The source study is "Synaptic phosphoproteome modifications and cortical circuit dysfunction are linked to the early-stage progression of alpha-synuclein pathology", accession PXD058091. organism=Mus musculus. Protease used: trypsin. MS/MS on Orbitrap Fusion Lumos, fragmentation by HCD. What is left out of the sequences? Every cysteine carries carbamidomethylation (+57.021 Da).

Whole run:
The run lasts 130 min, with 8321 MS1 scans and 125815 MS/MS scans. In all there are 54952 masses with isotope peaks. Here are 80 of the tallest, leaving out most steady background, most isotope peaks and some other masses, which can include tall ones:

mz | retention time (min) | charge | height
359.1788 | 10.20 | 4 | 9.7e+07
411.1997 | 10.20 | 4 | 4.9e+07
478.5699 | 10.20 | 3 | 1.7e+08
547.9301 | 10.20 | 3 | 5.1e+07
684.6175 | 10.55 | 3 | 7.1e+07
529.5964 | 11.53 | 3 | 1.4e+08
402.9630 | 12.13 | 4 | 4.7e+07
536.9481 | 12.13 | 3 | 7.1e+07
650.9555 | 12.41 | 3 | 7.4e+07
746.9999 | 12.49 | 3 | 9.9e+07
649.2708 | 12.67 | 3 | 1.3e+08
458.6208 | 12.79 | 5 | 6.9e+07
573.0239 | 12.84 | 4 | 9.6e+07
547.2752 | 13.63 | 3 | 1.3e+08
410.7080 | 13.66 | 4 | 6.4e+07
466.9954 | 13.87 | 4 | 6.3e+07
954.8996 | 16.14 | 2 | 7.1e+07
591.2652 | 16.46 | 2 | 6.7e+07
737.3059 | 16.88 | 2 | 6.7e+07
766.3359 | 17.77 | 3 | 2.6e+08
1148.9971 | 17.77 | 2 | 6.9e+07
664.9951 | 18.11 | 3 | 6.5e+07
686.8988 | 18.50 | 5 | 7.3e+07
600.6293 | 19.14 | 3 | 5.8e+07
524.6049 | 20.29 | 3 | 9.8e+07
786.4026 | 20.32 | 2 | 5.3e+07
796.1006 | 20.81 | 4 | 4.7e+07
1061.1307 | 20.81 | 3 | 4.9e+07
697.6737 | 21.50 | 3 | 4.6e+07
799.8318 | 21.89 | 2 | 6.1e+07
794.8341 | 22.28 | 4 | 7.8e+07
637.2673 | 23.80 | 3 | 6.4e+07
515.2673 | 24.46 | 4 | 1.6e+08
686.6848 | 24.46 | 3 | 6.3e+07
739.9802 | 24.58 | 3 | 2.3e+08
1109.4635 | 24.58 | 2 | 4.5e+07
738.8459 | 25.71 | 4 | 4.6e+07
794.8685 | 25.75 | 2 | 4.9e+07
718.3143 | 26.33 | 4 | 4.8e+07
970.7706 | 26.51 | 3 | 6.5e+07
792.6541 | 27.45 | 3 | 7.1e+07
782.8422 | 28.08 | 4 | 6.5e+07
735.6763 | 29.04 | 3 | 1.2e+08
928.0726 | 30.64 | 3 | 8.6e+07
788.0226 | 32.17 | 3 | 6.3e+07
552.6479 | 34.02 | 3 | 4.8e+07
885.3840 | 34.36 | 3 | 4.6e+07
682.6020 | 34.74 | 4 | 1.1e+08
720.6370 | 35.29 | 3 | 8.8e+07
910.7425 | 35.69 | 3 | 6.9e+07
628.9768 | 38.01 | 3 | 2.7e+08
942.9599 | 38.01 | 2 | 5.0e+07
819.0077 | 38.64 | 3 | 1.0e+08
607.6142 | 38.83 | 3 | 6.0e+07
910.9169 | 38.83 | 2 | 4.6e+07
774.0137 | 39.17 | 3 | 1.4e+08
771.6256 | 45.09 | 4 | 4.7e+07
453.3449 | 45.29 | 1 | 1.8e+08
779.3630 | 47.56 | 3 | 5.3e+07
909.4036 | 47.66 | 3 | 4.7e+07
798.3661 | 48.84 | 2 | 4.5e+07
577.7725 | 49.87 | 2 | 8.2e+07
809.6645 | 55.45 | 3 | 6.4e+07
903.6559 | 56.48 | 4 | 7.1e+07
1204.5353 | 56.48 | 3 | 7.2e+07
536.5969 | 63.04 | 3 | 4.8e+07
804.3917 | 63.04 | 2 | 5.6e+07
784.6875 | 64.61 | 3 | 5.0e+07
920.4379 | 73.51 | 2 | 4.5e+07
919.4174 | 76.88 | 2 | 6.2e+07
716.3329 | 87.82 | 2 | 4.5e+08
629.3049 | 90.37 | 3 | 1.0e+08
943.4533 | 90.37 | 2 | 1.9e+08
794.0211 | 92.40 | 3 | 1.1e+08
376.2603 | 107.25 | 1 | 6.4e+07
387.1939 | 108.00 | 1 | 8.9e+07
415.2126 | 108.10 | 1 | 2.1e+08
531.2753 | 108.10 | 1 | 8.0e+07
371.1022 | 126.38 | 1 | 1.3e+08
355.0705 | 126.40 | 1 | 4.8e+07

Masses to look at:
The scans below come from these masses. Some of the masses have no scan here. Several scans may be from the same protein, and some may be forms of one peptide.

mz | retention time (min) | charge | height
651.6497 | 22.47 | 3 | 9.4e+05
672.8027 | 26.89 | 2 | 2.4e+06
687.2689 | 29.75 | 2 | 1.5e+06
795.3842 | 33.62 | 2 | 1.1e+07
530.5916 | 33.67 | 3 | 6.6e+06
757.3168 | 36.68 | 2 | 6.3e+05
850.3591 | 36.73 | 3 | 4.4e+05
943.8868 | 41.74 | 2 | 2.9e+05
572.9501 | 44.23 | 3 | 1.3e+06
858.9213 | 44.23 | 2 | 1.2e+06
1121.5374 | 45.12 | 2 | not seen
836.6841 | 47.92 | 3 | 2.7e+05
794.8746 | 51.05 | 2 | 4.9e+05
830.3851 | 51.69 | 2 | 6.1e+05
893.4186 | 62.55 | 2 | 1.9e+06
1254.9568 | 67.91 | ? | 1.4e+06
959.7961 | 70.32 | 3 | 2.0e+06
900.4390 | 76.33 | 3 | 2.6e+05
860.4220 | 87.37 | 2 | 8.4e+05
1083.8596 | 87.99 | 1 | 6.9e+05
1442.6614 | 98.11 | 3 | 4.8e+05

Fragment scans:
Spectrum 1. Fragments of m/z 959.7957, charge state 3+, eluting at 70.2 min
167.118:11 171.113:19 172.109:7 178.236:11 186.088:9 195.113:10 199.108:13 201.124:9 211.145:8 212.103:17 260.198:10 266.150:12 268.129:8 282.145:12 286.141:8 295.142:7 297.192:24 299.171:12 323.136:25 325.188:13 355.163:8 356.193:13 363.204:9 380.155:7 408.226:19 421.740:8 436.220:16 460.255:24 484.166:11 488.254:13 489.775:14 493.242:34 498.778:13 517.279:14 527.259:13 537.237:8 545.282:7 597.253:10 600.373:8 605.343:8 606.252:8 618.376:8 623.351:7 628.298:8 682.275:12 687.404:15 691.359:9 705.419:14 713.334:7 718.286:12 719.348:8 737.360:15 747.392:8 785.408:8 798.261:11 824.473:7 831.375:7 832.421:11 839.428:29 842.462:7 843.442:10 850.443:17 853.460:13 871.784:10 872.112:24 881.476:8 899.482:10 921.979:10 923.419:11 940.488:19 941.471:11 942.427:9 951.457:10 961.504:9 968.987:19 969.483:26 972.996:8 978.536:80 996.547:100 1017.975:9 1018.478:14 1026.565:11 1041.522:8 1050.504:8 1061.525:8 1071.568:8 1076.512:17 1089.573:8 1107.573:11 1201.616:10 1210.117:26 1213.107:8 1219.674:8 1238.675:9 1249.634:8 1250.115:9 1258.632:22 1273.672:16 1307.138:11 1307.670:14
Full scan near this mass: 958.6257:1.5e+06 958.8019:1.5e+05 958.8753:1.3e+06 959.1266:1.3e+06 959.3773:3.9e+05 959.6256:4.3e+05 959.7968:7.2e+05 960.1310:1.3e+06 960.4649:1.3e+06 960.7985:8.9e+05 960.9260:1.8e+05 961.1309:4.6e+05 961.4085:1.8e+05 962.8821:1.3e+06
Fragment annotation: y2 +IK 260.20; y6 618.38; y7 +S 705.42; y8 +H 842.46; y8²⁺ 421.74; y9 +G 899.48; y10 +P 996.55; y10²⁺ 498.78; y19²⁺ 1017.98; b2 +GL 171.11; b3 +Q 299.17; b4 +G 356.19; b7 +PGL 623.35; b9 +GY 843.44; b10 +P 940.49; b11 +T 1041.52; y6-H2O 600.37; y7-H2O 687.40; y8-H2O 824.47; y9-H2O 881.48; y10-H2O 978.54; y10-H2O²⁺ 489.78; y11-NH3 1107.57; y12-H2O 1219.67; y19-H3PO4²⁺ 968.99; y20-H3PO4²⁺ 1050.50; b3-NH3 282.15; b5-NH3 436.22; b6-NH3 493.24; b7-H2O 605.34; internal-GPG 212.10; internal-PTS-H2O 268.13; internal-PTS 286.14; internal-GPGL 325.19; internal-PGLGY 488.25; internal-PGHSSA 537.24; y19-H3PO4²⁺+i 969.48; y19²⁺+i 1018.48
Sequences that fit:
1. GLQGPGLGYPTSS(+79.97)TEDLQPGHSSASLIK 0.25
2. GLQGPGLGYPTS(+79.97)STEDLQPGHSSASLIK 0.25
3. GLQGPGLGYPTSST(+79.97)EDLQPGHSSASLIK 0.20
4. GLQGPGLGYPT(+79.97)SSTEDLQPGHSSASLIK 0.15
5. something unlisted 0.15
From: UPF0606 protein KIAA1549 (Kiaa1549, Q68FD9)

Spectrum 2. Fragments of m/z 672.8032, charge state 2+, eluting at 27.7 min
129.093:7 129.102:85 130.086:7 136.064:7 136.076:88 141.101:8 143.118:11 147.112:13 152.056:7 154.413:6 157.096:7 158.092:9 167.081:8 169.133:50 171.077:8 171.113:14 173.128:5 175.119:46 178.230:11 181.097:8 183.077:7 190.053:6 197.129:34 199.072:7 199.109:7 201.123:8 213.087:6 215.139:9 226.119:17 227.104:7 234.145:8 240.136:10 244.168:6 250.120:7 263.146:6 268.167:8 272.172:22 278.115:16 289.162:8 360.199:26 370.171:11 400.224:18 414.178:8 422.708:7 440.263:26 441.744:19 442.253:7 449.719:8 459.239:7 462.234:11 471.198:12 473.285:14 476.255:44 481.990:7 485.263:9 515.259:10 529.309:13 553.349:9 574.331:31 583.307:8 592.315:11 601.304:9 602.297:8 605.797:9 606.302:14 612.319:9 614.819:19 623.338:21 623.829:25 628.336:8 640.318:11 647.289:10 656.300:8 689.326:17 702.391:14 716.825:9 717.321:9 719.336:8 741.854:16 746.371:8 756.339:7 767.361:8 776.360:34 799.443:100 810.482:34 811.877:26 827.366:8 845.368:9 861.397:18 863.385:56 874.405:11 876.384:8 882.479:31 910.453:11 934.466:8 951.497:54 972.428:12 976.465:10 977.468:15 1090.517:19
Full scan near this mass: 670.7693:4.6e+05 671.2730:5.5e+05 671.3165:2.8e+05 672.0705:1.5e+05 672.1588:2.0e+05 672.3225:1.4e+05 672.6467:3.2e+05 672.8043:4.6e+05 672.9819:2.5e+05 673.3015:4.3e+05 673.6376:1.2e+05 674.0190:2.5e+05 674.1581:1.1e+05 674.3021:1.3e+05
Fragment annotation: y1 +R 175.12; y2 +N 289.16; y3 +A 360.20; y4 +L 473.29; y5 +T 574.33; y6 +Q 702.39; y7 +P 799.44; y7²⁺ 400.22; b3 +GGY 278.12; y1-NH3 158.09; y8-H3PO4 882.48; y8-H3PO4²⁺ 441.74; y9-H3PO4²⁺ 485.26; a3 250.12; imm Y 136.08
Sequences that fit:
1. GGYST(+79.97)PQTLANR 0.98
From: Calcium-activated potassium channel subunit alpha-1 (Kcnma1, Q08460)

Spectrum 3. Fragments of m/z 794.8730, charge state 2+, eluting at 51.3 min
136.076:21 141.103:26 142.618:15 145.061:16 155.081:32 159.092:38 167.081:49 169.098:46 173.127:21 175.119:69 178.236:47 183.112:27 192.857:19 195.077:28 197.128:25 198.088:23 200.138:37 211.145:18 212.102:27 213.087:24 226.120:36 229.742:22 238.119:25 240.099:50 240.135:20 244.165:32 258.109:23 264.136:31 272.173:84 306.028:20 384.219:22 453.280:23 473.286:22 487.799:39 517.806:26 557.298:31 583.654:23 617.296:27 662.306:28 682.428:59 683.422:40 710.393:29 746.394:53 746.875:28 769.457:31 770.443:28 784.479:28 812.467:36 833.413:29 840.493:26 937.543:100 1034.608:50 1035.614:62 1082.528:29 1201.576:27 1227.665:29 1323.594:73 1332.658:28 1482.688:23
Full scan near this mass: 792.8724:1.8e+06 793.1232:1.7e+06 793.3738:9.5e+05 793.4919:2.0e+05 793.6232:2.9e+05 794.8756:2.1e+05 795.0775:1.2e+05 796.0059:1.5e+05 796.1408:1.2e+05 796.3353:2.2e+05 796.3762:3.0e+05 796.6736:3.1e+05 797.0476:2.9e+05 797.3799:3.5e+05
Fragment annotation: y1 +R 175.12; y2 +P 272.17; y6 682.43; y7 +S 769.46; y8 +A 840.49; y9 +P 937.54; y10 +P 1034.61; y10²⁺ 517.81; y11 +S(+79.97) 1201.58; b2 +GS 145.06; y10+i 1035.61
Sequences that fit:
1. GSDGAS(+79.97)PPASPSIIPR 0.95
From: Mitogen-activated protein kinase kinase kinase 10 (Map3k10, Q66L42)

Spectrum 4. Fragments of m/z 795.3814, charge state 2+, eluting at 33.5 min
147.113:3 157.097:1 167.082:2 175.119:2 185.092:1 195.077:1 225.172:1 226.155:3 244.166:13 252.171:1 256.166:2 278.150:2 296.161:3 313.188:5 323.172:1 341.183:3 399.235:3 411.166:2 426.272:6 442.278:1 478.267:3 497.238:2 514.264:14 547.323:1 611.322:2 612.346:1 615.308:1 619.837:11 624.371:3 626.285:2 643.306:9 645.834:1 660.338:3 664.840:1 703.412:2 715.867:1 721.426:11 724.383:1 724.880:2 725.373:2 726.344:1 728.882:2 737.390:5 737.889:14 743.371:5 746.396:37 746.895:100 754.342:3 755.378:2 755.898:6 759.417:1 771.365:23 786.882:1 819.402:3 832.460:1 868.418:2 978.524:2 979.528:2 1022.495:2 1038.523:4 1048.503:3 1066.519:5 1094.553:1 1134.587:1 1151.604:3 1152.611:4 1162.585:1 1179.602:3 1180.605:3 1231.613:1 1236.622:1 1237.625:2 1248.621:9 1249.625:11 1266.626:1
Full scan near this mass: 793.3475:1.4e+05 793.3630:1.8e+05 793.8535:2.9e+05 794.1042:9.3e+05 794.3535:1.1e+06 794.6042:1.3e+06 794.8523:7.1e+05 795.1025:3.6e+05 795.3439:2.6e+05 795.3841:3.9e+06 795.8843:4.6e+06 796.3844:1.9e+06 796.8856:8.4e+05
Fragment annotation: y1 +K 147.11; y2 +P 244.17; y3 +S(+79.97) 411.17; y7 819.40; b3 +RLE 399.24; b4 +D 514.26; b5 +E 643.31; b6 +Q 771.37; b7 +P 868.42; b9 +PT 1066.52; b10 +L 1179.60; y2-H2O 226.16; y3-H3PO4 313.19; y4-H3PO4 426.27; y6-H3PO4 624.37; y7-H3PO4 721.43; y9-H3PO4 978.52; b4-NH3 497.24; b5-NH3 626.29; b6-NH3 754.34; b9-H2O 1048.50; b10-NH3 1162.59; b11-H3PO4 1248.62; a5 615.31; a6 743.37; a9 1038.52; a10 1151.60; precursor-H3PO4²⁺ 746.40; internal-PPT-H2O 278.15; internal-PPT 296.16; internal-QPP 323.17; y9-H3PO4+i 979.53; a10+i 1152.61; b10+i 1180.61; b11-H3PO4+i 1249.63
Sequences that fit:
1. RLEDEQPPTLS(+79.97)PK 0.99
From: Calcium-activated potassium channel subunit alpha-1 (Kcnma1, Q08460)

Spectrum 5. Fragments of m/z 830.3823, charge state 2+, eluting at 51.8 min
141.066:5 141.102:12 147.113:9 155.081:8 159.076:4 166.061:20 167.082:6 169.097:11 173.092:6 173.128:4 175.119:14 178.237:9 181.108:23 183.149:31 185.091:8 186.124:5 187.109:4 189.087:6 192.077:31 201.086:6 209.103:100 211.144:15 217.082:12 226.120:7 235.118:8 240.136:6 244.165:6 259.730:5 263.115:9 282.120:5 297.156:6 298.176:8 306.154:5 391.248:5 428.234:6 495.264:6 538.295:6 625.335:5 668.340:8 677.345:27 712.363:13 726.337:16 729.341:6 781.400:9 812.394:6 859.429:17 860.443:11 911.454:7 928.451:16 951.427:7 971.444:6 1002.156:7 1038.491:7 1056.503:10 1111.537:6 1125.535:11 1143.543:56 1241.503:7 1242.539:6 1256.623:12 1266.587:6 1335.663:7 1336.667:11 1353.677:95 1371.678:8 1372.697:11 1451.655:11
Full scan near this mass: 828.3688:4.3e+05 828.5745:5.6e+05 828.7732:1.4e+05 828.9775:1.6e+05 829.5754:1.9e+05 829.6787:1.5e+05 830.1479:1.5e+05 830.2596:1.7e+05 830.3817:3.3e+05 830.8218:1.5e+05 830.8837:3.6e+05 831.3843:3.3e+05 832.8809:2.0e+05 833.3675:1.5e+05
Fragment annotation: y1 +R 175.12; y4 +YSI 538.30; y5 +S 625.34; y6 +S 712.36; y7 +F 859.43; y10 +SQS(+79.97) 1241.50; y12 +PL 1451.66; y12²⁺ 726.34; b2 +AH 209.10; b3 +P 306.15; y8-H3PO4 928.45; y9-H3PO4 1056.50; y10-H3PO4 1143.54; y11-H3PO4 1256.62; y12-H3PO4 1353.68; y12-H3PO4²⁺ 677.35; a2 181.11; precursor-H3PO4²⁺ 781.40; internal-PL-CO 183.15; internal-PL 211.14; internal-HP 235.12; internal-PLS 298.18
Sequences that fit:
1. AHPLSQS(+79.97)FSSYSIR 0.98
From: Tumor protein D52-like 2 (Tpd52l2, A2AUD5)

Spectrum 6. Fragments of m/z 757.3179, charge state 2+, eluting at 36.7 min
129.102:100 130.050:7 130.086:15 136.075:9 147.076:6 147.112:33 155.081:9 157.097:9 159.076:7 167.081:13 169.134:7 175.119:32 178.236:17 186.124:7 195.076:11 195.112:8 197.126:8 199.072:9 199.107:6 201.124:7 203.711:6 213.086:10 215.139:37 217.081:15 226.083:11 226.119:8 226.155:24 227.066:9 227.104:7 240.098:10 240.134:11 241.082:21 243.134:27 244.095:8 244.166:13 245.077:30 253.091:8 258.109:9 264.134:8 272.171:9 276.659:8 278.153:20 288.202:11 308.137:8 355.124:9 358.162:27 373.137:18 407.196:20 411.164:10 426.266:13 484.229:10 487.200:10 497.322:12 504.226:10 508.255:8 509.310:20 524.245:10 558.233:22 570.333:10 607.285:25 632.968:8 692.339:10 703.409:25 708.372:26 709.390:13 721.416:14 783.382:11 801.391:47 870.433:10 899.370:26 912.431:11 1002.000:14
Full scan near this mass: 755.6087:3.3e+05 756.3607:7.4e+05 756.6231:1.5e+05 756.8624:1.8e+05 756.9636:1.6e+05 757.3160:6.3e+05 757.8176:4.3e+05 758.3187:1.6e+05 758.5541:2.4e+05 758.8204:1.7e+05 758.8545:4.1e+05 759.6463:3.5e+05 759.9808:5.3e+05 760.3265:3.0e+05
Relative to scan 4, the neutral mass is about 76.13 Da lighter. Recurring here: scan 4's y1, y2 and y3.
Fragment annotation: y1 +K 147.11; y2 +P 244.17; y3 +S(+79.97) 411.16; y4 +L 524.25; y7 +PPT(+79.97) 899.37; b2 +LE 243.13; b3 +D 358.16; b4 +E 487.20; y1-H2O 129.10; y1-NH3 130.09; y2-H2O 226.16; y4-H3PO4 426.27; y5-H3PO4 607.29; y7-H3PO4 801.39; a2 215.14; internal-DEQ-H2O 355.12; internal-DEQ 373.14
Sequences that fit:
1. LEDEQPPT(+79.97)LS(+79.97)PK 0.99
From: Calcium-activated potassium channel subunit alpha-1 (Kcnma1, Q08460)

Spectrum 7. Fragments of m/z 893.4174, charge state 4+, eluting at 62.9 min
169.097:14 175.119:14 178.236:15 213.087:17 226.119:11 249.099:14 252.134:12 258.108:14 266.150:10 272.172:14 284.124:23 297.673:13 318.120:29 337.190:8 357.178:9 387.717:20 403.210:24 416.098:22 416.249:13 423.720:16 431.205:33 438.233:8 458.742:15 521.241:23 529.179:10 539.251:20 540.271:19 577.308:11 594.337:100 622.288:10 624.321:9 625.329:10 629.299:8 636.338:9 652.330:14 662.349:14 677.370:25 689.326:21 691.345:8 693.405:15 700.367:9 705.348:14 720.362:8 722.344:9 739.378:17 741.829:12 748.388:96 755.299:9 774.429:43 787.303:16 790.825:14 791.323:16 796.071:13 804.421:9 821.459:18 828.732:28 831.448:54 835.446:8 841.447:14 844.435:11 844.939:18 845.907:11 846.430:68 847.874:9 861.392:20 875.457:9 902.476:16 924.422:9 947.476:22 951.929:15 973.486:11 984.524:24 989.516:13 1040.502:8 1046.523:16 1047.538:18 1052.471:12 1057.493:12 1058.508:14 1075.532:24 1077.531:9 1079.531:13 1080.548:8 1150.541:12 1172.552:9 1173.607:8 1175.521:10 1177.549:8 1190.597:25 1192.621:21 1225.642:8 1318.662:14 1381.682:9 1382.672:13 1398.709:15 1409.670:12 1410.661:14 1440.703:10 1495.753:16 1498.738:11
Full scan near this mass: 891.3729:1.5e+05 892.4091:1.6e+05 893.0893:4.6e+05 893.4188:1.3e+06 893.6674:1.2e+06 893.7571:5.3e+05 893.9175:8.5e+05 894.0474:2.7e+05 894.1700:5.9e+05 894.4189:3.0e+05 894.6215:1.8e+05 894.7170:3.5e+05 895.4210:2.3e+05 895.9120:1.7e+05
Fragment annotation: y1 +R 175.12; y6 662.35; y8 +PS 846.43; y8²⁺ 423.72; y9 +T 947.48; y10 +Q 1075.53; b9²⁺ 458.74; b10 +Y 1079.53; b10²⁺ 540.27; b11 +I 1192.62; b12²⁺ +G 625.33; b13 +C 1409.67; b13²⁺ 705.35; y10-NH3 1058.51; y14-NH3 1440.70; y14-H2O²⁺ 720.36; b18-H3PO4²⁺ 951.93; a13 1381.68; b13+i 1410.66
Sequences that fit:
1. RPPGVHNSAYIGCPS(+79.97)DPDLPADVQTPSSTELGR 0.90
From: UPF0606 protein KIAA1549 (Kiaa1549, Q68FD9)

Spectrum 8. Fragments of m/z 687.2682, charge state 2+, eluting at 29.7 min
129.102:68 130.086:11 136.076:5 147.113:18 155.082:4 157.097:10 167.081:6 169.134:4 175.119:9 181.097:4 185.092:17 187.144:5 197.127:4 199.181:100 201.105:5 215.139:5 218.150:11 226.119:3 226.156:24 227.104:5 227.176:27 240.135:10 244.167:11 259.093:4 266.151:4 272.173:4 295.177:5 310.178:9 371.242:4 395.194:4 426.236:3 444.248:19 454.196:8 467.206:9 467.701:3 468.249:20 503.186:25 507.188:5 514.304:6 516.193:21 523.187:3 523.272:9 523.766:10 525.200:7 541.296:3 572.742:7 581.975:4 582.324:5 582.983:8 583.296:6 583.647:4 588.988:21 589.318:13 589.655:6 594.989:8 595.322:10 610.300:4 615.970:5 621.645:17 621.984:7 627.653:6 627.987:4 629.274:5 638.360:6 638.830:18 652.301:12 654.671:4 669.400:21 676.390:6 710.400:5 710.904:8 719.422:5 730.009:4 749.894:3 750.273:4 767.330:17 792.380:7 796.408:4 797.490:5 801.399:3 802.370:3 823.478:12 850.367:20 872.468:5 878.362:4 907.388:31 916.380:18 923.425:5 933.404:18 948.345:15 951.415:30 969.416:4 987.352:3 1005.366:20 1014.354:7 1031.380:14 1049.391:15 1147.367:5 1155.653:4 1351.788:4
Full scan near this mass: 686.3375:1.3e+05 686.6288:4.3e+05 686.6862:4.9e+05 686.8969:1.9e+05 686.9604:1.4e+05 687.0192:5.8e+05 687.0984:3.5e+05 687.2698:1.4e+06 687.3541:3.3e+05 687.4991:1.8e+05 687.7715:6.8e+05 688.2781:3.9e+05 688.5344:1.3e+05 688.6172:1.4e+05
Fragment annotation: y1 +K 147.11; y2 +Y 310.18; y4 +GT 468.25; y6 +S(+79.97)D 750.27; y9 +TT(+79.97)D 1147.37; b2 +LI 227.18; y1-H2O 129.10; y1-NH3 130.09; y6-H3PO4 652.30; y7-H3PO4 767.33; y8-H3PO4 948.35; y9-H3PO4 1049.39; y9-H3PO4²⁺ 525.20; a2 199.18; imm Y 136.08
Sequences that fit:
1. LITT(+79.97)DS(+79.97)DGTYK 0.90
2. LIT(+79.97)TDS(+79.97)DGTYK 0.10
From: UPF0606 protein KIAA1549 (Kiaa1549, Q68FD9)

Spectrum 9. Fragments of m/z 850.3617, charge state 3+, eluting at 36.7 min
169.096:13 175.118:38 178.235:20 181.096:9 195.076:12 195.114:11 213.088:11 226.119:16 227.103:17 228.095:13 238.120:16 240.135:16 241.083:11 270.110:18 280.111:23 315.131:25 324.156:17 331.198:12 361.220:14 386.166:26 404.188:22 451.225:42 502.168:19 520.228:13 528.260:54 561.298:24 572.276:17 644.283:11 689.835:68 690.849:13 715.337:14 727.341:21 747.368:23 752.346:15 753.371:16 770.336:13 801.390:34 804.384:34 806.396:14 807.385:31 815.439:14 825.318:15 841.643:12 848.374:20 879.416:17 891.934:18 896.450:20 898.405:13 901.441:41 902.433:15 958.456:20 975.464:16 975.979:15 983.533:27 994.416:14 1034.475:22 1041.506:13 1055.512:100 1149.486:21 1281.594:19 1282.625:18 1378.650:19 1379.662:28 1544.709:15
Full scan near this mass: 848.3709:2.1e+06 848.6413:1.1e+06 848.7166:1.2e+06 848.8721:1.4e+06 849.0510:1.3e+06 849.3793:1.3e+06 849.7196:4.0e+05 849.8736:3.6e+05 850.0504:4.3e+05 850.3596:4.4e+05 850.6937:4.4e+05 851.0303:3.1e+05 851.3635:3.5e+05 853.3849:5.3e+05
Fragment annotation: y1 +R 175.12; y3 +SV 361.22; y5 +AE 561.30; y7 +GE 747.37; y8 +G 804.38; y9 +P 901.44; y9²⁺ 451.23; y10 +G 958.46; y11 +P 1055.51; y11²⁺ 528.26; y13 +PE 1281.59; y14 +P 1378.65; y14²⁺ 689.84; b7 572.28; y16-H3PO4 1544.71; b4-H2O 315.13; b5-H2O 386.17; internal-AP 169.10; internal-PP 195.11; internal-PE 227.10; internal-APA 240.14; internal-PPE 324.16; y14+i 1379.66
Sequences that fit:
1. SSGTAPAPAS(+79.97)PS(+79.97)PPEPGPGGEAESVR 0.55
2. SSGT(+79.97)APAPAS(+79.97)PSPPEPGPGGEAESVR 0.10
3. SS(+79.97)GTAPAPAS(+79.97)PSPPEPGPGGEAESVR 0.10
4. S(+79.97)SGTAPAPAS(+79.97)PSPPEPGPGGEAESVR 0.10
5. something unlisted 0.15
From: Spastin (Spast, Q9QYY8), if the peptide is right

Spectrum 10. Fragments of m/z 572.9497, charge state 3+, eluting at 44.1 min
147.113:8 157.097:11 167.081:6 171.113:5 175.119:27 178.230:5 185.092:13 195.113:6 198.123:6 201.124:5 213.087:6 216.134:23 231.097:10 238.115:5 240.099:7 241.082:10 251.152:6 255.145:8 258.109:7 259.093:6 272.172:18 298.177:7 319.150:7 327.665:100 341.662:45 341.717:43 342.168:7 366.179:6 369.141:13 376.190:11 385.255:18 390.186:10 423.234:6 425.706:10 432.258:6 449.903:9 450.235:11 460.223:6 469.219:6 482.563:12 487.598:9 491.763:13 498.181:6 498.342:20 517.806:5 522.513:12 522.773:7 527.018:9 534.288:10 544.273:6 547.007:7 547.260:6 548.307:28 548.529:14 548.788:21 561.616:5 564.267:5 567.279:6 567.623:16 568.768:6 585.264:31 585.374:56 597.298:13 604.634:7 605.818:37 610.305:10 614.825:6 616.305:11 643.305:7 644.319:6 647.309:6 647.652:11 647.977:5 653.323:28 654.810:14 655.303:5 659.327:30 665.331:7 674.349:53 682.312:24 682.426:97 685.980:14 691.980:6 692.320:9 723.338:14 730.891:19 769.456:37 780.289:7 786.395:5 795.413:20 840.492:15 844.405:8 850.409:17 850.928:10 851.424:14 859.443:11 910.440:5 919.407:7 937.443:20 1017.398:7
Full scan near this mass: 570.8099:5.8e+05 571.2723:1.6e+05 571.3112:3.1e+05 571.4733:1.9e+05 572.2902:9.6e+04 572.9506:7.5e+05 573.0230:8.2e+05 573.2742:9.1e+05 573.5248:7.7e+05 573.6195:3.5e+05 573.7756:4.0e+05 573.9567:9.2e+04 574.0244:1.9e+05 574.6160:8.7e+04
Compared with scan 3, this peptide measures about 128.10 Da heavier. Recurring here: that scan's y1, y2, y6, y7, y8 and y10²⁺.
Fragment annotation: y1 +R 175.12; y2 +P 272.17; y3 +I 385.26; y4 +I 498.34; y5 +S 585.37; y6 +P 682.43; y6²⁺ 341.72; y7 +S 769.46; y8 +A 840.49; y10²⁺ +PP 517.81; y13²⁺ +GAS(+79.97) 665.33; b8 780.29; b15²⁺ 723.34; b3-H2O 255.15; b7-H3PO4 585.26; b8-H3PO4 682.31; b8-H3PO4²⁺ 341.66; b9-H3PO4²⁺ 390.19; b10-H3PO4 850.41; b10-H3PO4²⁺ 425.71; b11-H3PO4 937.44; b11-H2O 1017.40; b11-H3PO4²⁺ 469.22; b15-H3PO4²⁺ 674.35; precursor-NH3³⁺ 567.28; internal-SP-CO 157.10; internal-SP-H2O 167.08; internal-SP 185.09; internal-PP 195.11; internal-SI 201.12; internal-PSI 298.18; internal-PPASP 450.24
Sequences that fit:
1. KGSDGAS(+79.97)PPASPSIIPR 0.95
2. KGS(+79.97)DGASPPASPSIIPR 0.05
From: Mitogen-activated protein kinase kinase kinase 10 (Map3k10, Q66L42)

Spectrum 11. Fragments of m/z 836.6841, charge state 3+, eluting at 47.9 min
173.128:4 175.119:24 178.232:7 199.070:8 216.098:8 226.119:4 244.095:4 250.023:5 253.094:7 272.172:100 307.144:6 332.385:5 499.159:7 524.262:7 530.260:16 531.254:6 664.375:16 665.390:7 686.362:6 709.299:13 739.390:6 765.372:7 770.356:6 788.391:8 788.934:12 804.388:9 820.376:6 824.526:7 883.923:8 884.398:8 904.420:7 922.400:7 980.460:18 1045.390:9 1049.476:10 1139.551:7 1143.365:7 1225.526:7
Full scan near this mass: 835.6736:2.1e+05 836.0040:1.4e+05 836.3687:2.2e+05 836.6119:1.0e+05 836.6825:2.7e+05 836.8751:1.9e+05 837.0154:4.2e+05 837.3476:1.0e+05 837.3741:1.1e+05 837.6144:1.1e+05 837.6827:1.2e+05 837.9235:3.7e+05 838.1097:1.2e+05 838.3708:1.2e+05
Fragment annotation: y1 +R 175.12; y2 +P 272.17; y4 +HD 524.26; y8 980.46; b2 +SQ 216.10; y9-H3PO4 1049.48; b2-NH3 199.07; b10-H2O 1045.39; internal-DH 253.09; internal-MDHD 499.16; internal-PIMDHD 709.30
Sequences that fit:
1. SQNSHGSSDYINAS(+79.97)PIMDHDPR 0.55
2. SQNS(+79.97)HGSSDYINASPIMDHDPR 0.10
3. SQNSHGSS(+79.97)DYINASPIMDHDPR 0.10
4. SQNSHGS(+79.97)SDYINASPIMDHDPR 0.10
From: Receptor-type tyrosine-protein phosphatase N2 (Ptprn2, P80560)

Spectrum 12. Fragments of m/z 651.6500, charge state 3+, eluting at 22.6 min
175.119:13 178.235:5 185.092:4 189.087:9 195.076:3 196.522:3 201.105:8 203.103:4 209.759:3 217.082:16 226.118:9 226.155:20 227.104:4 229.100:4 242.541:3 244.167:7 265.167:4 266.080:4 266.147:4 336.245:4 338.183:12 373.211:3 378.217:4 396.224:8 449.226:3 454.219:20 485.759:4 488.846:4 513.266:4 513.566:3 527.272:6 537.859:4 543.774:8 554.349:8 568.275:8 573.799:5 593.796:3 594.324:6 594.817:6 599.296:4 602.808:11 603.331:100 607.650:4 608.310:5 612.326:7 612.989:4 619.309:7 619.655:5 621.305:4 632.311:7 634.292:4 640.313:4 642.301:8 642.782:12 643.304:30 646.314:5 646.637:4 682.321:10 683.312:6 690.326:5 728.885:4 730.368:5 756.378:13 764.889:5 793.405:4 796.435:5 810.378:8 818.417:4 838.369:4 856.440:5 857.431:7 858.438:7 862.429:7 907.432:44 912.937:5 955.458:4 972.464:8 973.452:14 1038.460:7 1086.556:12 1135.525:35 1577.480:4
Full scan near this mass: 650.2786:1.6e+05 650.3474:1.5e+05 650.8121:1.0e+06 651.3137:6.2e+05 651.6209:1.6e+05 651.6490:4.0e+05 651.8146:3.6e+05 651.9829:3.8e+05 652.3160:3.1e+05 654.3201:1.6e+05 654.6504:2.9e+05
Fragment annotation: y1 +R 175.12; y2 +Y 338.18; y4 +TE 568.28; y5 +N 682.32; y6 +Q 810.38; y7 +P 907.43; y7²⁺ 454.22; y8 +M 1038.46; y9 +P 1135.53; y10²⁺ +K 632.31; y12²⁺ +PV 730.37; y15²⁺ +PTS(+79.97) 912.94; b2 +KP 226.16; b6 690.33; b7 +K 818.42; y13-H3PO4²⁺ 764.89; b4-H3PO4 396.22
Sequences that fit:
1. KPTS(+79.97)PVKPMPQNTEYR 0.95
From: Adenomatous polyposis coli protein (Apc, Q61315)

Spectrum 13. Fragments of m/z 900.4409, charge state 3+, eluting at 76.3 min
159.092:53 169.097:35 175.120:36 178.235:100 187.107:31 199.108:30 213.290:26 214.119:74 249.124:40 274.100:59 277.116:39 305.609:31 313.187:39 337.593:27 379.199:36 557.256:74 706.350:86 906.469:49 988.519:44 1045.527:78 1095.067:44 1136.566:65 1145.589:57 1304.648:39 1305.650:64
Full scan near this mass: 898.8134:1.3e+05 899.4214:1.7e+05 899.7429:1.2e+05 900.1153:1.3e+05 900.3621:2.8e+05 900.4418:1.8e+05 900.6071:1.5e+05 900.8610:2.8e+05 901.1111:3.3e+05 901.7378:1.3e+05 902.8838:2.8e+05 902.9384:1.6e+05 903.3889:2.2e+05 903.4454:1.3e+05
Fragment annotation: y1 +R 175.12; y6 706.35; y8 +TV 906.47; y10 +TE 1136.57; y12 +PA 1304.65; b2 +VN 214.12; b3 +V 313.19
Sequences that fit:
1. VNVTVDYIRPAS(+79.97)PATETVPAFSER 0.75
2. VNVT(+79.97)VDYIRPASPATETVPAFSER 0.10
3. VNVTVDY(+79.97)IRPASPATETVPAFSER 0.05
From: Staphylococcal nuclease domain-containing protein 1 (Snd1, Q78PY7)

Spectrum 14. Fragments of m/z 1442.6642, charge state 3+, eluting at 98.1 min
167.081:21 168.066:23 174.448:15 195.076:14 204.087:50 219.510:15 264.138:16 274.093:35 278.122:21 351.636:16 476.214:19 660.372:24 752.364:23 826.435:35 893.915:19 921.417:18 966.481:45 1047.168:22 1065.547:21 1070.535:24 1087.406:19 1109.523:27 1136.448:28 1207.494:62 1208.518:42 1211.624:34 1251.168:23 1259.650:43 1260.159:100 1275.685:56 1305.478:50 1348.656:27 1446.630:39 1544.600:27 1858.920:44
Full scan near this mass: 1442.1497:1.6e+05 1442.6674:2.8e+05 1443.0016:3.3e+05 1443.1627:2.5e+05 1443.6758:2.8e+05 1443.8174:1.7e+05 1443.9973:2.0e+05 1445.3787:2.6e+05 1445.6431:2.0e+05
Fragment annotation: y8 966.48; y9 +V 1065.55; y11 +PL 1275.69; y24²⁺ 1259.65; b11 1305.48; b14 +PAA 1544.60; b11-H3PO4 1207.49; b14-H3PO4 1446.63; y24²⁺+i 1260.16
Sequences that fit:
1. S(+79.97)LLRSDS(+79.97)DEAAPAAPS(+79.97)PPPSPLAPSPSTNPLVDVELESFK 0.15
2. S(+79.97)LLRS(+79.97)DSDEAAPAAPS(+79.97)PPPSPLAPSPSTNPLVDVELESFK 0.15
3. SLLRS(+79.97)DS(+79.97)DEAAPAAPS(+79.97)PPPSPLAPSPSTNPLVDVELESFK 0.10
4. S(+79.97)LLRSDS(+79.97)DEAAPAAPSPPPS(+79.97)PLAPSPSTNPLVDVELESFK 0.05
5. something unlisted 0.55
From: Mitogen-activated protein kinase kinase kinase 10 (Map3k10, Q66L42), if the peptide is right

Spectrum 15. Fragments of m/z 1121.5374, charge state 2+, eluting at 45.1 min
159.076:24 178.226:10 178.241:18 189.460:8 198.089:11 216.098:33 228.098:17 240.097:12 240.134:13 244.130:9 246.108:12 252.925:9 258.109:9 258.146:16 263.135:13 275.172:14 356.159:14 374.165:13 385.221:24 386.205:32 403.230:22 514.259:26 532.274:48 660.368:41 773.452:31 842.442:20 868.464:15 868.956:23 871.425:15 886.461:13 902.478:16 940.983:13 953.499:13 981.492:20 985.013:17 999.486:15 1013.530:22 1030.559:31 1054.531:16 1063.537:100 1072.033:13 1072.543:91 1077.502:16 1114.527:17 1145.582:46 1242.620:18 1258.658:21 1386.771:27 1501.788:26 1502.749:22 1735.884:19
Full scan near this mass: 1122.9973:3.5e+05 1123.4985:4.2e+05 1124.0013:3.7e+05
Fragment annotation: y2 +QK 275.17; y3 +Q 403.23; y4 +E 532.27; y5 +K 660.37; y6 +L 773.45; y8 +QE 1030.56; y9 +D 1145.58; y10 +L 1258.66; y11 +K 1386.77; y12 +D 1501.79; b2 +SA 159.08; b3 +S 246.11; b4 +Q 374.17; y2-NH3 258.15; y3-H2O 385.22; y3-NH3 386.21; y4-H2O 514.26; y8-NH3 1013.53; y14-H3PO4²⁺ 842.44; b3-H2O 228.10; b4-H2O 356.16; b11-H3PO4 1114.53; b16-H3PO4²⁺ 871.43; b18-H3PO4²⁺ 999.49; precursor-H3PO4²⁺ 1072.54; internal-SQ-H2O 198.09; internal-SQ 216.10; internal-QE-H2O 240.10; internal-DK 244.13; internal-QE 258.11
Sequences that fit:
1. SASQSS(+79.97)LDKLDQELKEQQK 0.65
2. SASQS(+79.97)SLDKLDQELKEQQK 0.30
From: C-Jun-amino-terminal kinase-interacting protein 4 (Spag9, Q58A65)

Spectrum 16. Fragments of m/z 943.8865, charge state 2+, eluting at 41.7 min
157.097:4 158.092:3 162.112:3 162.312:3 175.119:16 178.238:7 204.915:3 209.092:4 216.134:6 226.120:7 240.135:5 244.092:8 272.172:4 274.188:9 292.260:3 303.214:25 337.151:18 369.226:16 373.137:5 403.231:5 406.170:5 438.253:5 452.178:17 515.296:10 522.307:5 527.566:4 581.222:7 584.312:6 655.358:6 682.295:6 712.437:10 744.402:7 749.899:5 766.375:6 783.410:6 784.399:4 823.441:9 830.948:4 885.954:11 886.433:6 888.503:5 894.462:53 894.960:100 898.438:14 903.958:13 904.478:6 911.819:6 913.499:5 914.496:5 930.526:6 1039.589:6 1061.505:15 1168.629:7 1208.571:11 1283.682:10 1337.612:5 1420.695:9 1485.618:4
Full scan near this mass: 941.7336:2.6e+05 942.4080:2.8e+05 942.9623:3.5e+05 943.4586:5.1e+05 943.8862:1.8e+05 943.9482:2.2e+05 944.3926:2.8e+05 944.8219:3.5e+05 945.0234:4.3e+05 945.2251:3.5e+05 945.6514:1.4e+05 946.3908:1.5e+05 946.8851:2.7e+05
Fragment annotation: y1 +R 175.12; y2 +K 303.21; y4 +PD 515.30; y5 +S(+79.97) 682.30; b2 +(-17.03)-QP 209.09; b3 +Q 337.15; b4 +D 452.18; b5 +E 581.22; y1-NH3 158.09; y5-H3PO4 584.31; y6-H3PO4 655.36; y7-H3PO4 783.41; y8-H3PO4 898.44; y9-H3PO4 1061.51; y10-H3PO4 1208.57; y11-H3PO4 1337.61; internal-QDE 373.14
Sequences that fit:
1. (-17.03)-QPQDEFYDQAS(+79.97)PDKR 0.99
From: Protocadherin 9 (Pcdh9, F8VPK8)

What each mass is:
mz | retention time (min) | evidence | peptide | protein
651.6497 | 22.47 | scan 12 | KPTS(+79.97)PVKPMPQNTEYR | Apc
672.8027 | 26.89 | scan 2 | GGYST(+79.97)PQTLANR | Kcnma1
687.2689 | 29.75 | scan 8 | LITT(+79.97)DS(+79.97)DGTYK (site uncertain) | Kiaa1549
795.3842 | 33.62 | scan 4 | RLEDEQPPTLS(+79.97)PK | Kcnma1
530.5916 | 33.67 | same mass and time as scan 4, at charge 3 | RLEDEQPPTLS(+79.97)PK | Kcnma1
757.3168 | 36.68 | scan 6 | LEDEQPPT(+79.97)LS(+79.97)PK | Kcnma1
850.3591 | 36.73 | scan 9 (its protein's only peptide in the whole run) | SSGTAPAPAS(+79.97)PS(+79.97)PPEPGPGGEAESVR (uncertain) | Spast, if the peptide is right (rests on one peptide)
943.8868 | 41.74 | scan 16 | (-17.03)-QPQDEFYDQAS(+79.97)PDKR | Pcdh9
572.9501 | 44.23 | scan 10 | KGSDGAS(+79.97)PPASPSIIPR (site uncertain) | Map3k10
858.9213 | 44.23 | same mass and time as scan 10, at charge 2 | KGSDGAS(+79.97)PPASPSIIPR (site uncertain) | Map3k10
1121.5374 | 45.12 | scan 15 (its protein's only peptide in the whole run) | SASQSS(+79.97)LDKLDQELKEQQK (site uncertain) | Spag9 (rests on one peptide)
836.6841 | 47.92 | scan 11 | SQNSHGSSDYINAS(+79.97)PIMDHDPR (site uncertain) | Ptprn2
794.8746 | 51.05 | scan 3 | GSDGAS(+79.97)PPASPSIIPR | Map3k10
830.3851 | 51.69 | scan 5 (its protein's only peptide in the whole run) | AHPLSQS(+79.97)FSSYSIR | Tpd52l2 (rests on one peptide)
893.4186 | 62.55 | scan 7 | RPPGVHNSAYIGCPS(+79.97)DPDLPADVQTPSSTELGR | Kiaa1549
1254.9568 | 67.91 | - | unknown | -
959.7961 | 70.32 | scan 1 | GLQGPGLGYPTSS(+79.97)TEDLQPGHSSASLIK (site uncertain) | Kiaa1549
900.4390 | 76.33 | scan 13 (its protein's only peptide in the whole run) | VNVTVDYIRPAS(+79.97)PATETVPAFSER (site uncertain) | Snd1 (rests on one peptide)
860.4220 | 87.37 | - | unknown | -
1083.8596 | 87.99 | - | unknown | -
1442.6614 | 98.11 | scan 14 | S(+79.97)LLRSDS(+79.97)DEAAPAAPS(+79.97)PPPSPLAPSPSTNPLVDVELESFK (only a guess) | Map3k10, if the peptide is right

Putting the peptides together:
- Scans 1, 7 and 8: 3 peptides of UPF0606 protein KIAA1549 (Kiaa1549, Q68FD9). These scans cover residues 1608-1651 and 1892-1919 of its 1940 residues.
- Scans 2, 4 and 6: 3 peptides of Calcium-activated potassium channel subunit alpha-1 (Kcnma1, Q08460). These scans cover residues 701-713 and 1057-1068 of its 1209 residues.
- Scans 3 and 10: 2 peptides of Mitogen-activated protein kinase kinase kinase 10 (Map3k10, Q66L42). These scans cover residues 496-512 of its 940 residues. Scan 14 may belong here too.